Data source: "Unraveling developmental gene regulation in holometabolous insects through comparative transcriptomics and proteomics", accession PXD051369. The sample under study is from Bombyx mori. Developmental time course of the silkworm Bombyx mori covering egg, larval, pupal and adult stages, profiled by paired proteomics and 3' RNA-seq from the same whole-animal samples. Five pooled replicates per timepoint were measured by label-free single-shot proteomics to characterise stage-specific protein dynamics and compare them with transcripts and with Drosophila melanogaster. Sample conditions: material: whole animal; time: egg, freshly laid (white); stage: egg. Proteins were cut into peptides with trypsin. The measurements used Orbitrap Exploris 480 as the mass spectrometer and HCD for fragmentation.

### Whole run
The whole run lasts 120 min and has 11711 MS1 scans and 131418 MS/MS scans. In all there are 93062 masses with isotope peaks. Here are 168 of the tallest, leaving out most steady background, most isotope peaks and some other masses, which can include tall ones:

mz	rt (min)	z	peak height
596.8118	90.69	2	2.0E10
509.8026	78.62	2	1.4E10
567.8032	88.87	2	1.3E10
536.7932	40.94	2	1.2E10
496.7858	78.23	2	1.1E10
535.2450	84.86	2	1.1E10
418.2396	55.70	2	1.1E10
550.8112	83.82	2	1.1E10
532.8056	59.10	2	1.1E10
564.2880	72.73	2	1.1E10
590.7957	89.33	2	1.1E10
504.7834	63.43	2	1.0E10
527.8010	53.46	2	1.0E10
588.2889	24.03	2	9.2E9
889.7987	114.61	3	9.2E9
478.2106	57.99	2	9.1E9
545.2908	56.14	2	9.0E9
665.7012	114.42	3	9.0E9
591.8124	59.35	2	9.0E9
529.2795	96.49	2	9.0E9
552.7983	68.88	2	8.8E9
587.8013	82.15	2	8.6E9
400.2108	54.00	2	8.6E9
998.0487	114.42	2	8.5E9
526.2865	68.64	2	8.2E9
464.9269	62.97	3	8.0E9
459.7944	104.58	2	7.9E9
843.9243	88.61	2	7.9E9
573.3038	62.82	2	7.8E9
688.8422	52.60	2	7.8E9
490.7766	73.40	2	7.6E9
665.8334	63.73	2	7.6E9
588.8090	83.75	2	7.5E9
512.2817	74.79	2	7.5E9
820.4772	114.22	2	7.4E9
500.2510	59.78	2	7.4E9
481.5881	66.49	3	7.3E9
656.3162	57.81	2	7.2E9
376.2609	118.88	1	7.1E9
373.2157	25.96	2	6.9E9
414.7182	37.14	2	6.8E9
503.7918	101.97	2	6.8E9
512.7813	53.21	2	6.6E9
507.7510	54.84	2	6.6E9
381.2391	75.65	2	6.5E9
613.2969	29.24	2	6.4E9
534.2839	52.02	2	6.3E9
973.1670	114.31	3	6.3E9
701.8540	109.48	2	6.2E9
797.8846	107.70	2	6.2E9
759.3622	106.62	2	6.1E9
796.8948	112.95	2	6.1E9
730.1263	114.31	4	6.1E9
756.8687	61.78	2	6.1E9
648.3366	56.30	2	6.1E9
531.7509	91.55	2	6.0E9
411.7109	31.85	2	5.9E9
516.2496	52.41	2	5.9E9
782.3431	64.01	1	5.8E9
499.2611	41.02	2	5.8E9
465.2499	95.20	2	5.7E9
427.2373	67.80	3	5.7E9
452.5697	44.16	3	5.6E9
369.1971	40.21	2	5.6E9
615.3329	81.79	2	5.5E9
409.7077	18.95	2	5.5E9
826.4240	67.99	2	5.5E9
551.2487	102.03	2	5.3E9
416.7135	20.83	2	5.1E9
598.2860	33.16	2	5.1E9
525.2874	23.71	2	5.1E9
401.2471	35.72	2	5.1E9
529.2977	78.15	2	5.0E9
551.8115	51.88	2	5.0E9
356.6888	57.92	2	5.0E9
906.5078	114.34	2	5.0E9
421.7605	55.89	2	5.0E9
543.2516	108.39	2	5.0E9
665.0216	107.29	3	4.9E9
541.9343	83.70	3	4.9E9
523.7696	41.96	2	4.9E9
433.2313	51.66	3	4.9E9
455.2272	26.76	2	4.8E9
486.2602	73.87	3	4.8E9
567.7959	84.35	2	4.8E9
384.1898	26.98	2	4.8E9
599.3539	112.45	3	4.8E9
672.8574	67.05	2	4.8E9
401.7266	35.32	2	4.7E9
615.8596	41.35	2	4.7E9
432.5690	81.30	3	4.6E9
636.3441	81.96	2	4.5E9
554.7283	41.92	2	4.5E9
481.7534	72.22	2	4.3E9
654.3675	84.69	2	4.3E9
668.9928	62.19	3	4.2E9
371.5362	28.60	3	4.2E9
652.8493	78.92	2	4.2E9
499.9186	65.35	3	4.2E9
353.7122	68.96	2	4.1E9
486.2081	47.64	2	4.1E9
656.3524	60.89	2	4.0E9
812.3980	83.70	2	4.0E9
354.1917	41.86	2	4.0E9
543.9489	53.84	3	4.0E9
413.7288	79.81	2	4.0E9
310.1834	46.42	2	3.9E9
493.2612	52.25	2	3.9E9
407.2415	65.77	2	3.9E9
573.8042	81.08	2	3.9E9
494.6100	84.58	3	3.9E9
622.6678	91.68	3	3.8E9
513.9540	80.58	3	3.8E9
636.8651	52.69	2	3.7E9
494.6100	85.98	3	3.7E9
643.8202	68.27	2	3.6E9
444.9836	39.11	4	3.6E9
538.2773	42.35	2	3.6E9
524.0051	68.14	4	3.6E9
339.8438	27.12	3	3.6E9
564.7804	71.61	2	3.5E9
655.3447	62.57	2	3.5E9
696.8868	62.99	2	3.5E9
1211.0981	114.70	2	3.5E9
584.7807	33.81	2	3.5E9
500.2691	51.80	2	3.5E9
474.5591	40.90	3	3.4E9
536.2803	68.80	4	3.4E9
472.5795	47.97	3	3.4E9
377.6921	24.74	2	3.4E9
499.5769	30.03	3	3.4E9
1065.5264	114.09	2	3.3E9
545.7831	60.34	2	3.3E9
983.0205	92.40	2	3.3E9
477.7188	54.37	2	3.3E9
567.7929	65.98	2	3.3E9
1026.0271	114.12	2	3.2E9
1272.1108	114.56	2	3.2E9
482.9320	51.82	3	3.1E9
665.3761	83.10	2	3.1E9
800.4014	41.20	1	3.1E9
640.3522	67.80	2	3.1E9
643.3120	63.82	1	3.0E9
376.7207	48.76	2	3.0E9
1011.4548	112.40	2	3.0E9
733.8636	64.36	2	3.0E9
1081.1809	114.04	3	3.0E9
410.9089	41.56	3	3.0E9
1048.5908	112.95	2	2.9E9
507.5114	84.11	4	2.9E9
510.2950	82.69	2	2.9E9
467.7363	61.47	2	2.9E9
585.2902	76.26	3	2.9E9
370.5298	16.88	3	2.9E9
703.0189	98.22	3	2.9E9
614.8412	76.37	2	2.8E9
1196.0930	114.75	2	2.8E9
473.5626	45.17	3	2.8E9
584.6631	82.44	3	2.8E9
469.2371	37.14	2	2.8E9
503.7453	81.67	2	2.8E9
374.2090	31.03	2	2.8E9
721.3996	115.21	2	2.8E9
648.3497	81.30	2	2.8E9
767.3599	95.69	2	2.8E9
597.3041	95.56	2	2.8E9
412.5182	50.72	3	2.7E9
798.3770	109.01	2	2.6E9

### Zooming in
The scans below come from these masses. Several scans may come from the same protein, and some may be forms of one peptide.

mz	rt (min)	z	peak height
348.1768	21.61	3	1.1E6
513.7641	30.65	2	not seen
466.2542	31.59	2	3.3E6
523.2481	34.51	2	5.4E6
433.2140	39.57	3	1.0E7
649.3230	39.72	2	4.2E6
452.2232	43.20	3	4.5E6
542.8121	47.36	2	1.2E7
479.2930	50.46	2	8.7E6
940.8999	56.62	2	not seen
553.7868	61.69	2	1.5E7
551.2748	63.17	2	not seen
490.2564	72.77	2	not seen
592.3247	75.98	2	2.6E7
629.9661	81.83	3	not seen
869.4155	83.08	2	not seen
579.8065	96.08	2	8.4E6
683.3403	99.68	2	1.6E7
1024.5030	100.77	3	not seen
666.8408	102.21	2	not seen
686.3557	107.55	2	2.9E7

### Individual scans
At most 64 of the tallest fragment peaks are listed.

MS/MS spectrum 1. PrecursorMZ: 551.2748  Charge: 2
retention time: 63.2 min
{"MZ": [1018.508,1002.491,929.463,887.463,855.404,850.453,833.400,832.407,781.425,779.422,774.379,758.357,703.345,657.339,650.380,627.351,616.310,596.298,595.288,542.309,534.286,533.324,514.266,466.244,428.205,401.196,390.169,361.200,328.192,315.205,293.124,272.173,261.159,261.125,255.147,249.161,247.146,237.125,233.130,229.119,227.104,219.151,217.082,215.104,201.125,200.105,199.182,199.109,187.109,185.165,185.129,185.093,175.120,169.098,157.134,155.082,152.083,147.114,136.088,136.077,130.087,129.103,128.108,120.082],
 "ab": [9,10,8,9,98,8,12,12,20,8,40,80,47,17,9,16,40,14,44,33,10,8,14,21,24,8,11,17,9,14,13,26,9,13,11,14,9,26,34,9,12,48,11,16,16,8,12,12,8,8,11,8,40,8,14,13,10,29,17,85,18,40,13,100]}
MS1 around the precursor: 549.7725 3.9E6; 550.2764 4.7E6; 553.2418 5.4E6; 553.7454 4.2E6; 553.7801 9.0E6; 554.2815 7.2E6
Rank 1: VFPYEYQR
Assignment confidence: likely
Other candidates: none found
What each peak is: y1 +R at 175.12 | y3 +YQ at 466.24 | y4 +E at 595.29 | y5 +Y at 758.36 | y6 +P at 855.40 | y6^2 at 428.21 | b2 +VF at 247.15 | a2 at 219.15 | int. PYE at 390.17 | Imm-F at 120.08 | Imm-Y at 136.08

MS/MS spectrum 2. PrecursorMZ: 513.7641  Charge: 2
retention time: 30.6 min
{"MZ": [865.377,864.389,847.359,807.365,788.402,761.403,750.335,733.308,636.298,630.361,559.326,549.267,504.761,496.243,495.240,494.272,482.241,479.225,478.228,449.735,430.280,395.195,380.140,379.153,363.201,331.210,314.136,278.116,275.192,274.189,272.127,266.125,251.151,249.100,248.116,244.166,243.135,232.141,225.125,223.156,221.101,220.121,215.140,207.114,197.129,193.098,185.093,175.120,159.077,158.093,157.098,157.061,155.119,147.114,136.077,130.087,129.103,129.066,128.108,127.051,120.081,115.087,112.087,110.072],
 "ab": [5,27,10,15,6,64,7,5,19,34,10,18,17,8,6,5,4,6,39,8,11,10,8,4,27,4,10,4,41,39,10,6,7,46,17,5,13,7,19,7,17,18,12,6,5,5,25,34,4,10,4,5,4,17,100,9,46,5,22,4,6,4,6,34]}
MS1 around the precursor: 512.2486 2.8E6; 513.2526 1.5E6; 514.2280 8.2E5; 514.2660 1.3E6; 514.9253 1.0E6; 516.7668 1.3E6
Rank 1: QHMAEVGVR
Assignment confidence: near certain
Other candidates: none found
What each peak is: y1 +R at 175.12 | y2 +V at 274.19 | y3 +G at 331.21 | y4 +V at 430.28 | y5 +E at 559.33 | y6 +A at 630.36 | y7 +M at 761.40 | y8^2 +H at 449.74 | b2 +QH at 266.13 | y1-17 at 158.09 | b2-18 at 248.12 | b2-17 at 249.10 | b3-18 at 379.15 | b3-17 at 380.14 | precursor-18^2 at 504.76 | Imm-H at 110.07 | Imm-R-17 at 112.09

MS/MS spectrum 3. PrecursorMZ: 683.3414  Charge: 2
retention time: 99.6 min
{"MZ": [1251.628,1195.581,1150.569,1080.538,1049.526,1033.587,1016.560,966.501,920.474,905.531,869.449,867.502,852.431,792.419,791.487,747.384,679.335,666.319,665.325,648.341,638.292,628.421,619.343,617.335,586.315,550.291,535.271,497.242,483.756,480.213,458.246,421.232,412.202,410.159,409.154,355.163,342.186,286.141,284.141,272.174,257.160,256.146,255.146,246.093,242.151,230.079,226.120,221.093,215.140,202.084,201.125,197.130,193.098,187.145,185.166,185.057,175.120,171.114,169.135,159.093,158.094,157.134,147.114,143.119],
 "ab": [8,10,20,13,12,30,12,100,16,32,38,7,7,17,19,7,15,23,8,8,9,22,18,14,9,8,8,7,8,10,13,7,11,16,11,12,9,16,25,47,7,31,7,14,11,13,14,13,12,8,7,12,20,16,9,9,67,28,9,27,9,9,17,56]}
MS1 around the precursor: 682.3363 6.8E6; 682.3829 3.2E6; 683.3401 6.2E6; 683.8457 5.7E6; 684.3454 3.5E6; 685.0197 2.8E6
Rank 1: GLDNPWPQWPR
Assignment confidence: near certain
Other candidates: none found
What each peak is: y1 +R at 175.12 | y2 +P at 272.17 | y3 +W at 458.25 | y4 +Q at 586.32 | y5^2 +P at 342.19 | y6 +W at 869.45 | y7 +P at 966.50 | y7^2 at 483.76 | y8 +N at 1080.54 | y9 +D at 1195.58 | b2 +GL at 171.11 | b3 +D at 286.14 | b5 +NP at 497.24 | y1-17 at 158.09 | y2-17 at 255.15 | y6-17 at 852.43 | b5-17 at 480.21 | a2 at 143.12 | int. DN-28 at 202.08 | int. PQ at 226.12 | int. DN at 230.08 | int. PW-28 at 256.15 | int. PW at 284.14 | int. WPQ at 412.20 | Imm-W at 159.09

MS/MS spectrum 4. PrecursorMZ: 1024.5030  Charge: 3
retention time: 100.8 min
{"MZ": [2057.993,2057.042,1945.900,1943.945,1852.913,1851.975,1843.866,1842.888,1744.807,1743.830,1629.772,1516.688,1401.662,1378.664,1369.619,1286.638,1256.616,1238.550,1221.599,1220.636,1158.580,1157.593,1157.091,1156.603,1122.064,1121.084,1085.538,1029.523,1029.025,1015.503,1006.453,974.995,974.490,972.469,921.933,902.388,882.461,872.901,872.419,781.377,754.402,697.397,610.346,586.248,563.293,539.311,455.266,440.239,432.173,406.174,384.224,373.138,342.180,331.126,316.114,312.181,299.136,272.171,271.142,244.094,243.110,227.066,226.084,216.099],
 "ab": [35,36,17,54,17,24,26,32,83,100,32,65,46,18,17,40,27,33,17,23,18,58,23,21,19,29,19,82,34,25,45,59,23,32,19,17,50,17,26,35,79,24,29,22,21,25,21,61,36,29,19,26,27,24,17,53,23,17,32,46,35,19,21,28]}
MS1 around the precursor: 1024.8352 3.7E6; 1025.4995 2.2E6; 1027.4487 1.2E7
Rank 1: TSQDEAGAAAILTVNLDDEQFQGSAVQHR
Assignment confidence: near certain
Other candidates: none found
What each peak is: y2 +HR at 312.18 | y3 +Q at 440.24 | y4 +V at 539.31 | y5 +A at 610.35 | y7 +GS at 754.40 | y8 +Q at 882.46 | y9 +F at 1029.52 | y10 +Q at 1157.59 | y11 +E at 1286.64 | y12 +D at 1401.66 | y13 +D at 1516.69 | y14 +L at 1629.77 | y15 +N at 1743.83 | y15^2 at 872.42 | y16 +V at 1842.89 | y16^2 at 921.93 | y17 +T at 1943.95 | y17^2 at 972.47 | y18 +L at 2057.04 | y18^2 at 1029.03 | y19^2 +I at 1085.54 | y20^2 +A at 1121.08 | y21^2 +A at 1156.60 | y23^2 +GA at 1220.64 | b4 at 432.17 | b10 at 902.39 | b3-18 at 299.14 | int. SQ at 216.10 | int. QD at 244.09 | int. AGAA at 271.14 | int. DEA at 316.11 | int. SQD at 331.13 | int. QDE at 373.14

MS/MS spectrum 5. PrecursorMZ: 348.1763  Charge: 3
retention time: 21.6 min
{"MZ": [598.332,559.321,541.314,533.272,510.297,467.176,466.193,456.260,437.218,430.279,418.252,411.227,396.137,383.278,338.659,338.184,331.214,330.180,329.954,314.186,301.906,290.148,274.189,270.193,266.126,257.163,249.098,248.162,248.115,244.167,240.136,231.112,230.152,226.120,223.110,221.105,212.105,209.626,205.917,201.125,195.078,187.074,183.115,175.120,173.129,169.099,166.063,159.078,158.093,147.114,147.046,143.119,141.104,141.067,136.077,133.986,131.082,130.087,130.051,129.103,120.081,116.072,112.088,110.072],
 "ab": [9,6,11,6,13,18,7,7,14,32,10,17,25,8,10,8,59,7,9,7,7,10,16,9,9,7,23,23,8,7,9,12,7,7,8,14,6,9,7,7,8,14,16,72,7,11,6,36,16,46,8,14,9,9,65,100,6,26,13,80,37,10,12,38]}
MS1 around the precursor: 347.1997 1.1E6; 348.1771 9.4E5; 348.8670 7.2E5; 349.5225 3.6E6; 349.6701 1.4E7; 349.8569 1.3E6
Compared with scan 2, the neutral mass is about 15.99 Da heavier. Recurring here: scan 2's b2, y1, y2, y3, y4 and y5.
Rank 1: QHM(+15.99)AEVGVR
Assignment confidence: near certain
Other candidates: none found
What each peak is: y1 +R at 175.12 | y2 +V at 274.19 | y3 +G at 331.21 | y4 +V at 430.28 | y5 +E at 559.32 | b2 +QH at 266.13 | y1-17 at 158.09 | y2-17 at 257.16 | y3-17 at 314.19 | y5-18 at 541.31 | b2-18 at 248.12 | b2-17 at 249.10 | b3-17 at 396.14 | b4-18 at 466.19 | b4-17 at 467.18 | Imm-H at 110.07 | Imm-R-17 at 112.09

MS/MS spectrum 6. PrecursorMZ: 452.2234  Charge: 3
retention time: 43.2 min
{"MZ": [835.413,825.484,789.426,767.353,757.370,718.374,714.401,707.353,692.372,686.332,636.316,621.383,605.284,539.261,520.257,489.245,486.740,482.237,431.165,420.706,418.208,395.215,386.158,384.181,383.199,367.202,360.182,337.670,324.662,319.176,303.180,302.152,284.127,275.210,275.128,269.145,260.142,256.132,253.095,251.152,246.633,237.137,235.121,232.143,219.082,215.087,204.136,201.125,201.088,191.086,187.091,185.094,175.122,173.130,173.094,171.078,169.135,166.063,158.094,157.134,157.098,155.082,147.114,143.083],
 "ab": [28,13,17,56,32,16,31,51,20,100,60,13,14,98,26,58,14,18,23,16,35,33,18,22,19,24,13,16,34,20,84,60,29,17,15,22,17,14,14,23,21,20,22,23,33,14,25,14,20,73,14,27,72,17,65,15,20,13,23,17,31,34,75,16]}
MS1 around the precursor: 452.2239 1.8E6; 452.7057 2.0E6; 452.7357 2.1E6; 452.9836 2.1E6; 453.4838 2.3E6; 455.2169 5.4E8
Rank 1: (+57.02)-PEVHQAFADAGR
Assignment confidence: likely
Other candidates: PE(+57.02)VHQAFADAGR - long shot
The site of the modification is ambiguous.
What each peak is, taking the likeliest candidate: y1 +R at 175.12 | y2 +G at 232.14 | y3 +A at 303.18 | y4 +D at 418.21 | y5 +A at 489.25 | y6 +F at 636.32 | y7 +A at 707.35 | y8 +Q at 835.41 | y9^2 +H at 486.74 | b1 +(+57.02)-P at 155.08 | b2 +E at 284.13 | b3 +V at 383.20 | b4 +H at 520.26 | b5^2 +Q at 324.66 | b6^2 +A at 360.18 | y1-17 at 158.09 | a2 at 256.13

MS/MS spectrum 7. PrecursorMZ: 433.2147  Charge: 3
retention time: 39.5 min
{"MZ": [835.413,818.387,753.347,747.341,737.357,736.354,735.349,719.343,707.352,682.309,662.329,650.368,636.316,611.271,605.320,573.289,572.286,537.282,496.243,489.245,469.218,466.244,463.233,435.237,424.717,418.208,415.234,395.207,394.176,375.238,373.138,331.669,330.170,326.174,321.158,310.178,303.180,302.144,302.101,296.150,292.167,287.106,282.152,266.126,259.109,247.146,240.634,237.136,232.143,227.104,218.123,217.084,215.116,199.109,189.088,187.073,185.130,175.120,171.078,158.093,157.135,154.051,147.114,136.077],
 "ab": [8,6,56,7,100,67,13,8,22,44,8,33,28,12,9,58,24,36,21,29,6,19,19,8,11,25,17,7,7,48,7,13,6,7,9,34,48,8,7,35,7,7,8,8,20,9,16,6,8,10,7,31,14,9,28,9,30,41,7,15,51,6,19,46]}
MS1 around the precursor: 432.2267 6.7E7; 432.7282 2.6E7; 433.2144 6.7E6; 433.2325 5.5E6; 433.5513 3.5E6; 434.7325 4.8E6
Rank 1: PEVHQAFADAGR
Assignment confidence: very likely
Other candidates: none found
What each peak is: y1 +R at 175.12 | y2 +G at 232.14 | y3 +A at 303.18 | y4 +D at 418.21 | y5 +A at 489.25 | y6 +F at 636.32 | y7 +A at 707.35 | y8 +Q at 835.41 | b2 +PE at 227.10 | b3 +V at 326.17 | b4 +H at 463.23 | b5^2 +Q at 296.15 | b6 +A at 662.33 | b6^2 at 331.67 | y1-17 at 158.09 | y2-17 at 215.12 | y8-17 at 818.39 | a2 at 199.11 | a4 at 435.24

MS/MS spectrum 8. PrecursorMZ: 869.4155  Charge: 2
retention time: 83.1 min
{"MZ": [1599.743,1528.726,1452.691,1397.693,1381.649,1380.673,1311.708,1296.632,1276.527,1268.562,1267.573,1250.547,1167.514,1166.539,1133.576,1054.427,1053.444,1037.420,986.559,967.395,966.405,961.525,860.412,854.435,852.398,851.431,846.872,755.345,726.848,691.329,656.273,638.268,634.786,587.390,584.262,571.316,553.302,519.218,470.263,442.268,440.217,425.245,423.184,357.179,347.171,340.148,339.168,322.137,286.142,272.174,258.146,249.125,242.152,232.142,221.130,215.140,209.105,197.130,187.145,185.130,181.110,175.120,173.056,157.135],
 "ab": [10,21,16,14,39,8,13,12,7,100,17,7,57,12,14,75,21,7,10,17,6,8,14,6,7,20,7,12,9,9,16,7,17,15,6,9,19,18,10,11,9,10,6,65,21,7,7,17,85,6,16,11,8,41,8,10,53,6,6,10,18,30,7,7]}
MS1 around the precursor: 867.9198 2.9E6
Rank 1: HAMTYGDC(+57.02)VDSLVLR selected as M+1
Assignment confidence: near certain
Other candidates: none found
What each peak is: y1 +R at 175.12 | y5 at 587.39 | y8 +C(+57.02)VD at 961.53 | y10 +GD at 1133.58 | y11 +Y at 1296.63 | y12 +T at 1397.69 | y13 +M at 1528.73 | y14 +A at 1599.74 | b2 +HA at 209.11 | b3 +M at 340.15 | y12-17 at 1380.67 | b3-18 at 322.14 | b4-18 at 423.18 | a2 at 181.11 | precursor-17^2 at 860.41

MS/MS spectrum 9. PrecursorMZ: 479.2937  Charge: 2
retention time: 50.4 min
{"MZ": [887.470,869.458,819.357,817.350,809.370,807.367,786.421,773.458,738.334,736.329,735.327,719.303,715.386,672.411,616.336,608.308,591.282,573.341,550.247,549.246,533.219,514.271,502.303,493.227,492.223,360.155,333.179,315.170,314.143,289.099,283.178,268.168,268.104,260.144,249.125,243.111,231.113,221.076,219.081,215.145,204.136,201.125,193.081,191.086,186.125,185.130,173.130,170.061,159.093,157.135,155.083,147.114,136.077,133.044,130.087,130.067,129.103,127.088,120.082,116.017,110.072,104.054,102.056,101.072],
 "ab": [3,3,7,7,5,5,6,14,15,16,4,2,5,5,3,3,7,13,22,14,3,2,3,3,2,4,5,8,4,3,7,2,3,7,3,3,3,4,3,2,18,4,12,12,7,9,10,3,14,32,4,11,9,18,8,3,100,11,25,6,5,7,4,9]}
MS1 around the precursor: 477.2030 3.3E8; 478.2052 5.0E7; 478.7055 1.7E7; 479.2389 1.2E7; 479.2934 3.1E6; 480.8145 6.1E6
Rank 1: AITVANQIK
Assignment confidence: near certain
Other candidates: none found
What each peak is: y1 +K at 147.11 | y4 +NQI at 502.30 | y5 +A at 573.34 | y6 +V at 672.41 | y7 +T at 773.46 | b2 +AI at 185.13 | y1-18 at 129.10 | y1-17 at 130.09 | b3-18 at 268.17 | a2 at 157.14 | Imm-Q at 101.07

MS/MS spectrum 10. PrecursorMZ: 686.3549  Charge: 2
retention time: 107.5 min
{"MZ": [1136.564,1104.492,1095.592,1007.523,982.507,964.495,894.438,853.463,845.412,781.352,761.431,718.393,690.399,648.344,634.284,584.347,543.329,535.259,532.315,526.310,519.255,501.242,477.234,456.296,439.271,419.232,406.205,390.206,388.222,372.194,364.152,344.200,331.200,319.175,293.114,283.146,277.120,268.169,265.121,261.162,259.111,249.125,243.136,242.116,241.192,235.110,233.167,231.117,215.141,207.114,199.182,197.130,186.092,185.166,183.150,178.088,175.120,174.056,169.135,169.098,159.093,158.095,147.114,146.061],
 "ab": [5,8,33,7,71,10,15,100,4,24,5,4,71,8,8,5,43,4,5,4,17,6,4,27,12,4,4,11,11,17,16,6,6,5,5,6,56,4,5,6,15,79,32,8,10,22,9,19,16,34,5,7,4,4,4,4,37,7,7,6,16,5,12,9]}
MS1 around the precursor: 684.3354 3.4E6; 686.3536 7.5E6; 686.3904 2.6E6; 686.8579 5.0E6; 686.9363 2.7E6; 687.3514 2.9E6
Rank 1: EFLEYFSPAIR
Assignment confidence: near certain
Other candidates: none found
What each peak is: y1 +R at 175.12 | y4 +PAI at 456.30 | y5 +S at 543.33 | y6 +F at 690.40 | y7 +Y at 853.46 | y8 +E at 982.51 | y9 +L at 1095.59 | b2 +EF at 277.12 | b3 +L at 390.21 | y1-17 at 158.10 | y4-17 at 439.27 | y8-18 at 964.50 | b2-18 at 259.11 | b3-18 at 372.19 | b4-18 at 501.24 | a2 at 249.13 | int. PA at 169.10 | int. FS-28 at 207.11 | int. LE-28 at 215.14 | int. FL-28 at 233.17 | int. FS at 235.11 | int. LE at 243.14 | int. FL at 261.16 | int. EY-28 at 265.12 | int. EY at 293.11

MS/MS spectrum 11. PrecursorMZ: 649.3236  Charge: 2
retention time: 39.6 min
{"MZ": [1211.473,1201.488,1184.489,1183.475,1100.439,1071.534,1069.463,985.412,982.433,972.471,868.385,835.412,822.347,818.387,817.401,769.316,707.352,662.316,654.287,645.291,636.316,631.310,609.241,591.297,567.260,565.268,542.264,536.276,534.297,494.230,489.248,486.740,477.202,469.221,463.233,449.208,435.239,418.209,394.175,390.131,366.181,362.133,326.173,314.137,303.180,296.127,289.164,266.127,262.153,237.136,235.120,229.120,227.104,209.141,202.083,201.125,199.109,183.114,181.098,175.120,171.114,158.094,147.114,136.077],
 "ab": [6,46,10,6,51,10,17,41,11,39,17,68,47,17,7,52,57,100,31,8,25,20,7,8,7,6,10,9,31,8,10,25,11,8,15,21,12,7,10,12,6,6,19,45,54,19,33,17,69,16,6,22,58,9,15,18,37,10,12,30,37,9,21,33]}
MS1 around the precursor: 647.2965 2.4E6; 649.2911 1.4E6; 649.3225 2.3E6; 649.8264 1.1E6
Same neutral mass as scan 7, in a different charge state and at about the same time. Recurring here: that scan's b4, y1, y3, y4, y5, y6, y7 and y8.
Rank 1: PEVHQAFADAGR
Assignment confidence: near certain
Other candidates: none found
What each peak is: y1 +R at 175.12 | y3 +AG at 303.18 | y4 +D at 418.21 | y5 +A at 489.25 | y6 +F at 636.32 | y7 +A at 707.35 | y8 +Q at 835.41 | y9 +H at 972.47 | y9^2 at 486.74 | y10 +V at 1071.53 | y10^2 at 536.28 | b2 +PE at 227.10 | b3 +V at 326.17 | b4 +H at 463.23 | b5 +Q at 591.30 | y1-17 at 158.09 | y8-18 at 817.40 | y8-17 at 818.39 | a2 at 199.11 | a4 at 435.24 | int. EV-28 at 201.13 | int. VH-28 at 209.14 | int. EV at 229.12 | int. VH at 237.14 | int. HQ at 266.13 | int. EVH at 366.18

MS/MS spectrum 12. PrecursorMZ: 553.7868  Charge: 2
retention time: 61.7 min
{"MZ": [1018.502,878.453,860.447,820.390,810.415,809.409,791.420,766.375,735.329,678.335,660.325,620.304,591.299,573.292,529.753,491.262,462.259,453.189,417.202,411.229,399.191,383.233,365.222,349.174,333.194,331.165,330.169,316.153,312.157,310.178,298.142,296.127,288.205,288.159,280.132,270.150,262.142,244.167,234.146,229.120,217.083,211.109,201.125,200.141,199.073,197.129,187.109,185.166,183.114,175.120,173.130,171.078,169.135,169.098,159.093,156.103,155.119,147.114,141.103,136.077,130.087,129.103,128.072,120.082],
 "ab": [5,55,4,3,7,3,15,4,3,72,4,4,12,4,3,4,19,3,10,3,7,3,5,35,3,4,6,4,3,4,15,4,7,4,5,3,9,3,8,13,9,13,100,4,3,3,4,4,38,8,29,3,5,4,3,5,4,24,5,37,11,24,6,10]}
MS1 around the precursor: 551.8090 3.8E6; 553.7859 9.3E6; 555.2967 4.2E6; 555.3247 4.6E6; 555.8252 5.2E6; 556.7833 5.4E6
Rank 1: EVSLSEISDK
Assignment confidence: near certain
Other candidates: none found
What each peak is: y1 +K at 147.11 | y2 +D at 262.14 | y3 +S at 349.17 | y4 +I at 462.26 | y5 +E at 591.30 | y6 +S at 678.34 | y7 +L at 791.42 | y8 +S at 878.45 | b2 +EV at 229.12 | b3 +S at 316.15 | y1-18 at 129.10 | y1-17 at 130.09 | y3-18 at 331.17 | y5-18 at 573.29 | y6-18 at 660.33 | y8-18 at 860.45 | b2-18 at 211.11 | b3-18 at 298.14 | b4-18 at 411.23 | a2 at 201.13 | a3 at 288.16 | int. VS-18 at 169.10 | int. VS at 187.11 | int. SE-18 at 199.07 | int. SE at 217.08 | int. LSE-18 at 312.16 | int. LSE at 330.17 | int. SLSE at 417.20

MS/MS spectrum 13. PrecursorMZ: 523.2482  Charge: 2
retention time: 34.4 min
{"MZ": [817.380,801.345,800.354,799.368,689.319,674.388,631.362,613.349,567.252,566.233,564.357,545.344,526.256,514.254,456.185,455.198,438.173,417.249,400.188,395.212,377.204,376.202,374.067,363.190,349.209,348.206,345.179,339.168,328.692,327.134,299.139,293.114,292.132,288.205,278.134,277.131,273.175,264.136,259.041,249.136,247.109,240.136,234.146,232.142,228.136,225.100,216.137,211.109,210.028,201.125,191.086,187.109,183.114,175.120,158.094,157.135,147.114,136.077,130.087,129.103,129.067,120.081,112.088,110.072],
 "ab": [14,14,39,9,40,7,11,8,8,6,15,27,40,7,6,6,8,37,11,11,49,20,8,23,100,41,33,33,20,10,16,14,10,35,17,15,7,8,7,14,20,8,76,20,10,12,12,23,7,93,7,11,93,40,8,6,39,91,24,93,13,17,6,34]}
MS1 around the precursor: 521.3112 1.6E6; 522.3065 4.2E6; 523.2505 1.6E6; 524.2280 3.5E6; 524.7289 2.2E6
Rank 1: EVQYYESK
Assignment confidence: near certain
Other candidates: none found
What each peak is: y1 +K at 147.11 | y2 +S at 234.15 | y3 +E at 363.19 | y4 +Y at 526.26 | y5 +Y at 689.32 | y6 +Q at 817.38 | y1-18 at 129.10 | y1-17 at 130.09 | y2-18 at 216.14 | y3-18 at 345.18 | y6-18 at 799.37 | y6-17 at 800.35 | y6-18^2 at 400.19 | b2-18 at 211.11 | b3-18 at 339.17 | a2 at 201.13 | int. QYY at 455.20 | Imm-Y at 136.08

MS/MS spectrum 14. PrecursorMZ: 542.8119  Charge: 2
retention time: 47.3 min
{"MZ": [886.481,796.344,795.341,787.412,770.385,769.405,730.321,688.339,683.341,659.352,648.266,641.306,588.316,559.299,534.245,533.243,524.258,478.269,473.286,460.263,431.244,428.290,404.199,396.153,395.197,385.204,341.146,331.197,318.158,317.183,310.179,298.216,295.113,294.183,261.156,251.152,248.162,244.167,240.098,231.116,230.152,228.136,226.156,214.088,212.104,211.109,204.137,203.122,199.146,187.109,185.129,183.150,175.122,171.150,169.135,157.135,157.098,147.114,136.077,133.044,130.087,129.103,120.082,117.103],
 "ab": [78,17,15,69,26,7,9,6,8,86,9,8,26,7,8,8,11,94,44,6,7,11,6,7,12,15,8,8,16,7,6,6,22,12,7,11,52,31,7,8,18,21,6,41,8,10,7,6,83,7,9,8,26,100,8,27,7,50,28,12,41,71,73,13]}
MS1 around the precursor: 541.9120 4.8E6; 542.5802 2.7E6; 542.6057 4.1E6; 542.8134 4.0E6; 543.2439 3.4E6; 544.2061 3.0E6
Rank 1: VVVQADGQIR
Assignment confidence: near certain
Other candidates: none found
What each peak is: y1 +R at 175.12 | y4 +GQI at 473.29 | y5 +D at 588.32 | y6 +A at 659.35 | y7 +Q at 787.41 | y8 +V at 886.48 | b2 +VV at 199.15 | b3 +V at 298.22 | y7-18 at 769.41 | y7-17 at 770.39 | y7-18^2 at 385.20 | a2 at 171.15
Further peaks fit a co-eluting peptide: C(+57.02)TKPNEVFDEC(+57.02)PK/3 at m/z 541.91, with y1 at 147.11 | y2 at 244.17 | y3 at 404.20 | y4 at 533.24 | b6 at 730.32 | y6 at 795.34

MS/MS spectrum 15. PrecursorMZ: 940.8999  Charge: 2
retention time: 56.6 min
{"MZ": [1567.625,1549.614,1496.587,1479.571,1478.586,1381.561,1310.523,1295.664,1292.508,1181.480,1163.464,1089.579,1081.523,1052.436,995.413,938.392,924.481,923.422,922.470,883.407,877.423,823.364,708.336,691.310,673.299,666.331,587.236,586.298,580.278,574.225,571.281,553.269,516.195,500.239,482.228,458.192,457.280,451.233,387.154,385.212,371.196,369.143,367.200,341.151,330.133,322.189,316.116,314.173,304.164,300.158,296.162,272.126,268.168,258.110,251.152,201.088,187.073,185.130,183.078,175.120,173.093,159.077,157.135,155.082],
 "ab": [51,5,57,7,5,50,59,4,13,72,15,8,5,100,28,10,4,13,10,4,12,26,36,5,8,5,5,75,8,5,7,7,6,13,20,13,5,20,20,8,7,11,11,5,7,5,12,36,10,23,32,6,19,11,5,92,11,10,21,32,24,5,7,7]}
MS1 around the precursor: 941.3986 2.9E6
Rank 1: EAIADAEEGGDDQEFER
Assignment confidence: near certain
Other candidates: none found
What each peak is: y1 +R at 175.12 | y2 +E at 304.16 | y3 +F at 451.23 | y4 +E at 580.28 | y5 +Q at 708.34 | y6 +D at 823.36 | y7 +D at 938.39 | y8 +G at 995.41 | y9 +G at 1052.44 | y10 +E at 1181.48 | y11 +E at 1310.52 | y12 +A at 1381.56 | y13 +D at 1496.59 | y14 +A at 1567.63 | b2 +EA at 201.09 | b3 +I at 314.17 | b4 +A at 385.21 | b5 +D at 500.24 | b6 +A at 571.28 | y5-17 at 691.31 | y10-18 at 1163.46 | y11-18 at 1292.51 | y13-18 at 1478.59 | y13-17 at 1479.57 | y14-18 at 1549.61 | b2-18 at 183.08 | b3-18 at 296.16 | b4-18 at 367.20 | b5-18 at 482.23 | b6-18 at 553.27 | a2 at 173.09 | int. AI-28 at 157.14 | int. AD-28 at 159.08 | int. AI at 185.13 | int. AD at 187.07 | int. QE at 258.11 | int. IAD at 300.16 | int. DAE at 316.12 | int. AEE at 330.13 | int. AIAD at 371.20 | int. ADAE at 387.15

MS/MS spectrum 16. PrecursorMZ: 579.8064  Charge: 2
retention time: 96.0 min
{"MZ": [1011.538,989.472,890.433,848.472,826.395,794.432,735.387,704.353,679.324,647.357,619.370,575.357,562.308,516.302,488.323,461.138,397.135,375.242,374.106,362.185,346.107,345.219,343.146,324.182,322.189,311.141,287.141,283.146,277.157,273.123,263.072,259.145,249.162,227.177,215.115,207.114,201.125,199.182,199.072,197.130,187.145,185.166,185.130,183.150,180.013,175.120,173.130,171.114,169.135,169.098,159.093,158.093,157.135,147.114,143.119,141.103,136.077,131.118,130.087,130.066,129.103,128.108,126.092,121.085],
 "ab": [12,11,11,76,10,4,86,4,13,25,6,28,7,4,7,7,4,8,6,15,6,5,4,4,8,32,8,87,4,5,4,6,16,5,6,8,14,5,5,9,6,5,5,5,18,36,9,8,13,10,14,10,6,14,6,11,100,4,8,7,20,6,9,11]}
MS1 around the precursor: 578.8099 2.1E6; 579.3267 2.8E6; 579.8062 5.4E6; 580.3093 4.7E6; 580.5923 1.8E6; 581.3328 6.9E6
Rank 1: FYIC(+57.02)SLSLR
Assignment confidence: near certain
Other candidates: none found
What each peak is: y1 +R at 175.12 | y3 +SL at 375.24 | y4 +L at 488.32 | y5 +S at 575.36 | y6 +C(+57.02) at 735.39 | y7 +I at 848.47 | y8 +Y at 1011.54 | b2 +FY at 311.14 | y1-17 at 158.09 | a2 at 283.15 | int. SL-28 at 173.13 | int. SL at 201.13 | int. YI-28 at 249.16 | int. YI at 277.16 | Imm-Y at 136.08

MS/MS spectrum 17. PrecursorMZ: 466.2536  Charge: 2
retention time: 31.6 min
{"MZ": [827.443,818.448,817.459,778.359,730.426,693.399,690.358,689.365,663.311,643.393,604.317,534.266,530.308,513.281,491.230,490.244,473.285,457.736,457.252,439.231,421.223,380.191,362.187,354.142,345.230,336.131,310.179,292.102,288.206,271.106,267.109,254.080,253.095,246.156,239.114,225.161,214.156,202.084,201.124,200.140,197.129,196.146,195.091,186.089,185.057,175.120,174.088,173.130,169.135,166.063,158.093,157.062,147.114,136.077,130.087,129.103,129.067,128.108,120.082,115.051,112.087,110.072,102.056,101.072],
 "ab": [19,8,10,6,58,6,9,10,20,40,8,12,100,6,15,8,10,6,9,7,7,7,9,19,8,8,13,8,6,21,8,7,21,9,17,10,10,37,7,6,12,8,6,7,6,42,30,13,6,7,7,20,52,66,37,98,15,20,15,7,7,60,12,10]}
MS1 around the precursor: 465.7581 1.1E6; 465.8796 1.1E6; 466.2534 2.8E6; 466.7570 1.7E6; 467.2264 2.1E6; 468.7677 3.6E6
Rank 1: NSSIGQVAR
Assignment confidence: near certain
Other candidates: none found
What each peak is: y1 +R at 175.12 | y2 +A at 246.16 | y3 +V at 345.23 | y4 +Q at 473.29 | y5 +G at 530.31 | y6 +I at 643.39 | y7 +S at 730.43 | y8 +S at 817.46 | b2 +NS at 202.08 | y1-17 at 158.09 | y5-17 at 513.28 | b2-17 at 185.06 | b3-18 at 271.11 | a2 at 174.09 | precursor-18^2 at 457.25 | Imm-Q at 101.07 | Imm-R-17 at 112.09

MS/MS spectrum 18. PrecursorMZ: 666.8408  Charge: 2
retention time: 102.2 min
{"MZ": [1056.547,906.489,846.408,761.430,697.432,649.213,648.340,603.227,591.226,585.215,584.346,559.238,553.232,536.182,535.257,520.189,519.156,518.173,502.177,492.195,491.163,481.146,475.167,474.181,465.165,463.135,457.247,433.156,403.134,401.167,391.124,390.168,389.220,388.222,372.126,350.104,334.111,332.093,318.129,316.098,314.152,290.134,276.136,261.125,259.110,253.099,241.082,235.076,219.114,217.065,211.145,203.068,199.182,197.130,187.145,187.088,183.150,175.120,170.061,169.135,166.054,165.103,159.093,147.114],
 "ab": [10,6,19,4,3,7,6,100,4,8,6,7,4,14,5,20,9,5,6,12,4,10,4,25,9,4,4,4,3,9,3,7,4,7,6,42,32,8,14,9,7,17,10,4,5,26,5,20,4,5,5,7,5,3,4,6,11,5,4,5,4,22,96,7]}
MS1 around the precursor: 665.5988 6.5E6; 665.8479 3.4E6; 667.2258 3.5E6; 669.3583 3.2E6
Rank 1: FQPLPYEYFK selected as M+1
Assignment confidence: long shot
Other candidates: none found
What each peak is: y1 +K at 147.11 | y3 +YF at 457.25 | y6 +PYE at 846.41 | y8 +PL at 1056.55 | b2 +FQ at 276.14 | b2-17 at 259.11

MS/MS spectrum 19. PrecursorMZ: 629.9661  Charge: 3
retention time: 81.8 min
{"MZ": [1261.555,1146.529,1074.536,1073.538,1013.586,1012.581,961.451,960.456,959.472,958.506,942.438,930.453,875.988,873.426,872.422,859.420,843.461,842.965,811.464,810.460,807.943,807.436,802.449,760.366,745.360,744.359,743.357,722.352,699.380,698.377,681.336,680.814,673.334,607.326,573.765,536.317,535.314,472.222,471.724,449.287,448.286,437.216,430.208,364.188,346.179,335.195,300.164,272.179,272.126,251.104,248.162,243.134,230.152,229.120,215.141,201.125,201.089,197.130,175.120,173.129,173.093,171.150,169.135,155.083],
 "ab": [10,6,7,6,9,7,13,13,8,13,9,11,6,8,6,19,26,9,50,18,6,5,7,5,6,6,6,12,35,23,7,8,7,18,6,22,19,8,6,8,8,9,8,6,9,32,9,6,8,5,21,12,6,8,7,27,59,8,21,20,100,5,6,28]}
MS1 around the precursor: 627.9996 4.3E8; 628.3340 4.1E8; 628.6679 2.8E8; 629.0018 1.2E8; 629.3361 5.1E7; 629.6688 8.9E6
Rank 1: ADIEVVDSEAHDGIFDR
Assignment confidence: very likely
Other candidates: none found
What each peak is: y1 +R at 175.12 | y3 +FD at 437.22 | y5 +GI at 607.33 | y6 +D at 722.35 | y7 +H at 859.42 | y7^2 at 430.21 | y8 +A at 930.45 | y10 +SE at 1146.53 | y10^2 at 573.77 | y11 +D at 1261.56 | y12^2 +V at 680.81

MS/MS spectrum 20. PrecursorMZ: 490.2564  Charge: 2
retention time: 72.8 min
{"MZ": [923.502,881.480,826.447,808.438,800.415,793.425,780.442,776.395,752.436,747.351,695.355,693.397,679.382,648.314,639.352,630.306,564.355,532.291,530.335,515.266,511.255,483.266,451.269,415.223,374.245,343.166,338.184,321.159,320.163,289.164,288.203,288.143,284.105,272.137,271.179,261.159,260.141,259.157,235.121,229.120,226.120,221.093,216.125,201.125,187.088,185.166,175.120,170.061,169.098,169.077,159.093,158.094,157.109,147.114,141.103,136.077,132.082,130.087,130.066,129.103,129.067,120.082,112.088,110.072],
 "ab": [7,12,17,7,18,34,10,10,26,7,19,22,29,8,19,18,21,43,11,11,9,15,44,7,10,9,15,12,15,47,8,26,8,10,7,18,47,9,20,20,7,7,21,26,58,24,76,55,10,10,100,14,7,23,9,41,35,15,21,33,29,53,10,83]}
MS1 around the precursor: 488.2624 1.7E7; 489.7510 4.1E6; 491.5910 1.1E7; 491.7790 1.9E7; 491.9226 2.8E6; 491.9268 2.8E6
Rank 1: WNDLIYR
Assignment confidence: near certain
Other candidates: none found
What each peak is: y1 +R at 175.12 | y2 +Y at 338.18 | y3 +I at 451.27 | y4 +L at 564.36 | y5 +D at 679.38 | y6 +N at 793.43 | y1-18 at 157.11 | y1-17 at 158.09 | y2-17 at 321.16 | y6-17 at 776.40 | b2-17 at 284.11 | int. NDL at 343.17 | Imm-R-17 at 112.09 | Imm-Y at 136.08 | Imm-W at 159.09

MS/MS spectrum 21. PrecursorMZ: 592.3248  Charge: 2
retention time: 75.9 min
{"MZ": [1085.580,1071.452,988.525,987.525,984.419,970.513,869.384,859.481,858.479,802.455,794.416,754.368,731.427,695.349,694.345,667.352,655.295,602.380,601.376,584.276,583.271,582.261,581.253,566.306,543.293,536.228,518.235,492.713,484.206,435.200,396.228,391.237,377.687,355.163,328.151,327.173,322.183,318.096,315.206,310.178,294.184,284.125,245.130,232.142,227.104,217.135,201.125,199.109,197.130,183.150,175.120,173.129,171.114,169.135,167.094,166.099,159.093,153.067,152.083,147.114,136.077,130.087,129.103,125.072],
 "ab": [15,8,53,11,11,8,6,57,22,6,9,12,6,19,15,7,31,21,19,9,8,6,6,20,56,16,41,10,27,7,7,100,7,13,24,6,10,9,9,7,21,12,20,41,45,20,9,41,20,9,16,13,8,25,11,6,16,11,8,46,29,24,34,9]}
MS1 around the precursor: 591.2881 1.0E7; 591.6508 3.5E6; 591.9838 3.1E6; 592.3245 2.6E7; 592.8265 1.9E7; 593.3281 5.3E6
Rank 1: VPEGAEPIPFK
Assignment confidence: near certain
Other candidates: none found
What each peak is: y1 +K at 147.11 | y2 +F at 294.18 | y3 +P at 391.24 | y5 +PI at 601.38 | y8 +GAE at 858.48 | y9 +E at 987.53 | b2 +VP at 197.13 | b6 at 583.27 | y1-18 at 129.10 | y1-17 at 130.09 | a2 at 169.14 | int. PEG at 284.13 | int. PEGA at 355.16 | int. PEGAE at 484.21

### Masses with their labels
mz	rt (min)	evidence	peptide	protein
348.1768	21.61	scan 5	QHM(+15.99)AEVGVR	glutamate synthase (NADH) (A0A8R2R3A0)
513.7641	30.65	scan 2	QHMAEVGVR	glutamate synthase (NADH) (A0A8R2R3A0)
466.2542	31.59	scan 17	NSSIGQVAR	glutamate synthase (NADH) (A0A8R2R3A0)
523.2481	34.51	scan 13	EVQYYESK	Gelsolin-like domain-containing protein (A0A8R1WEF7)
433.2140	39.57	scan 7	PEVHQAFADAGR	Gelsolin-like domain-containing protein (A0A8R1WEF7)
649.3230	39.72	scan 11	PEVHQAFADAGR	Gelsolin-like domain-containing protein (A0A8R1WEF7)
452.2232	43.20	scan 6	(+57.02)-PEVHQAFADAGR (site uncertain)	Gelsolin-like domain-containing protein (A0A8R1WEF7)
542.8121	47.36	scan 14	VVVQADGQIR	glutamate synthase (NADH) (A0A8R2R3A0)
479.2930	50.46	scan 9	AITVANQIK	Gelsolin-like domain-containing protein (A0A8R1WEF7)
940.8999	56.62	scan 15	EAIADAEEGGDDQEFER	Gelsolin-like domain-containing protein (A0A8R1WEF7)
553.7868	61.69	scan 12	EVSLSEISDK	Gelsolin-like domain-containing protein (A0A8R1WEF7)
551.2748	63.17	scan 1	VFPYEYQR (uncertain)	glutamate synthase (NADH) (A0A8R2R3A0), if the peptide is right
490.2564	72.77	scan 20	WNDLIYR	glutamate synthase (NADH) (A0A8R2R3A0)
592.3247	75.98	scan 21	VPEGAEPIPFK	Gelsolin-like domain-containing protein (A0A8R1WEF7)
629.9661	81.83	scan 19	ADIEVVDSEAHDGIFDR	Gelsolin-like domain-containing protein (A0A8R1WEF7)
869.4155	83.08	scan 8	HAMTYGDC(+57.02)VDSLVLR selected as M+1	glutamate synthase (NADH) (A0A8R2R3A0)
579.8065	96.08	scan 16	FYIC(+57.02)SLSLR	glutamate synthase (NADH) (A0A8R2R3A0)
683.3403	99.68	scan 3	GLDNPWPQWPR	glutamate synthase (NADH) (A0A8R2R3A0)
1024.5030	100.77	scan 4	TSQDEAGAAAILTVNLDDEQFQGSAVQHR	Gelsolin-like domain-containing protein (A0A8R1WEF7)
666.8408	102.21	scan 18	FQPLPYEYFK selected as M+1 (only a guess)	glutamate synthase (NADH) (A0A8R2R3A0), if the peptide is right
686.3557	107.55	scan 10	EFLEYFSPAIR	Gelsolin-like domain-containing protein (A0A8R1WEF7)

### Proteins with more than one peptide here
- Scans 2, 3, 5, 8, 14, 16, 17 and 20: 7 peptides of glutamate synthase (NADH) (751838, A0A8R2R3A0). These scans cover residues 133-141, 184-192, 791-805, 1097-1106, 1180-1188, 1616-1622 and 1876-1886 of its 2047 residues. Scans 1 and 18 may belong here too.
- Scans 4, 6, 7, 9, 10, 11, 12, 13, 15, 19 and 21: 9 peptides of Gelsolin-like domain-containing protein (A0A8R1WEF7). These scans cover residues 2-13, 68-115, 189-197, 205-221, 232-248, 253-262 and 334-344 of its 351 residues.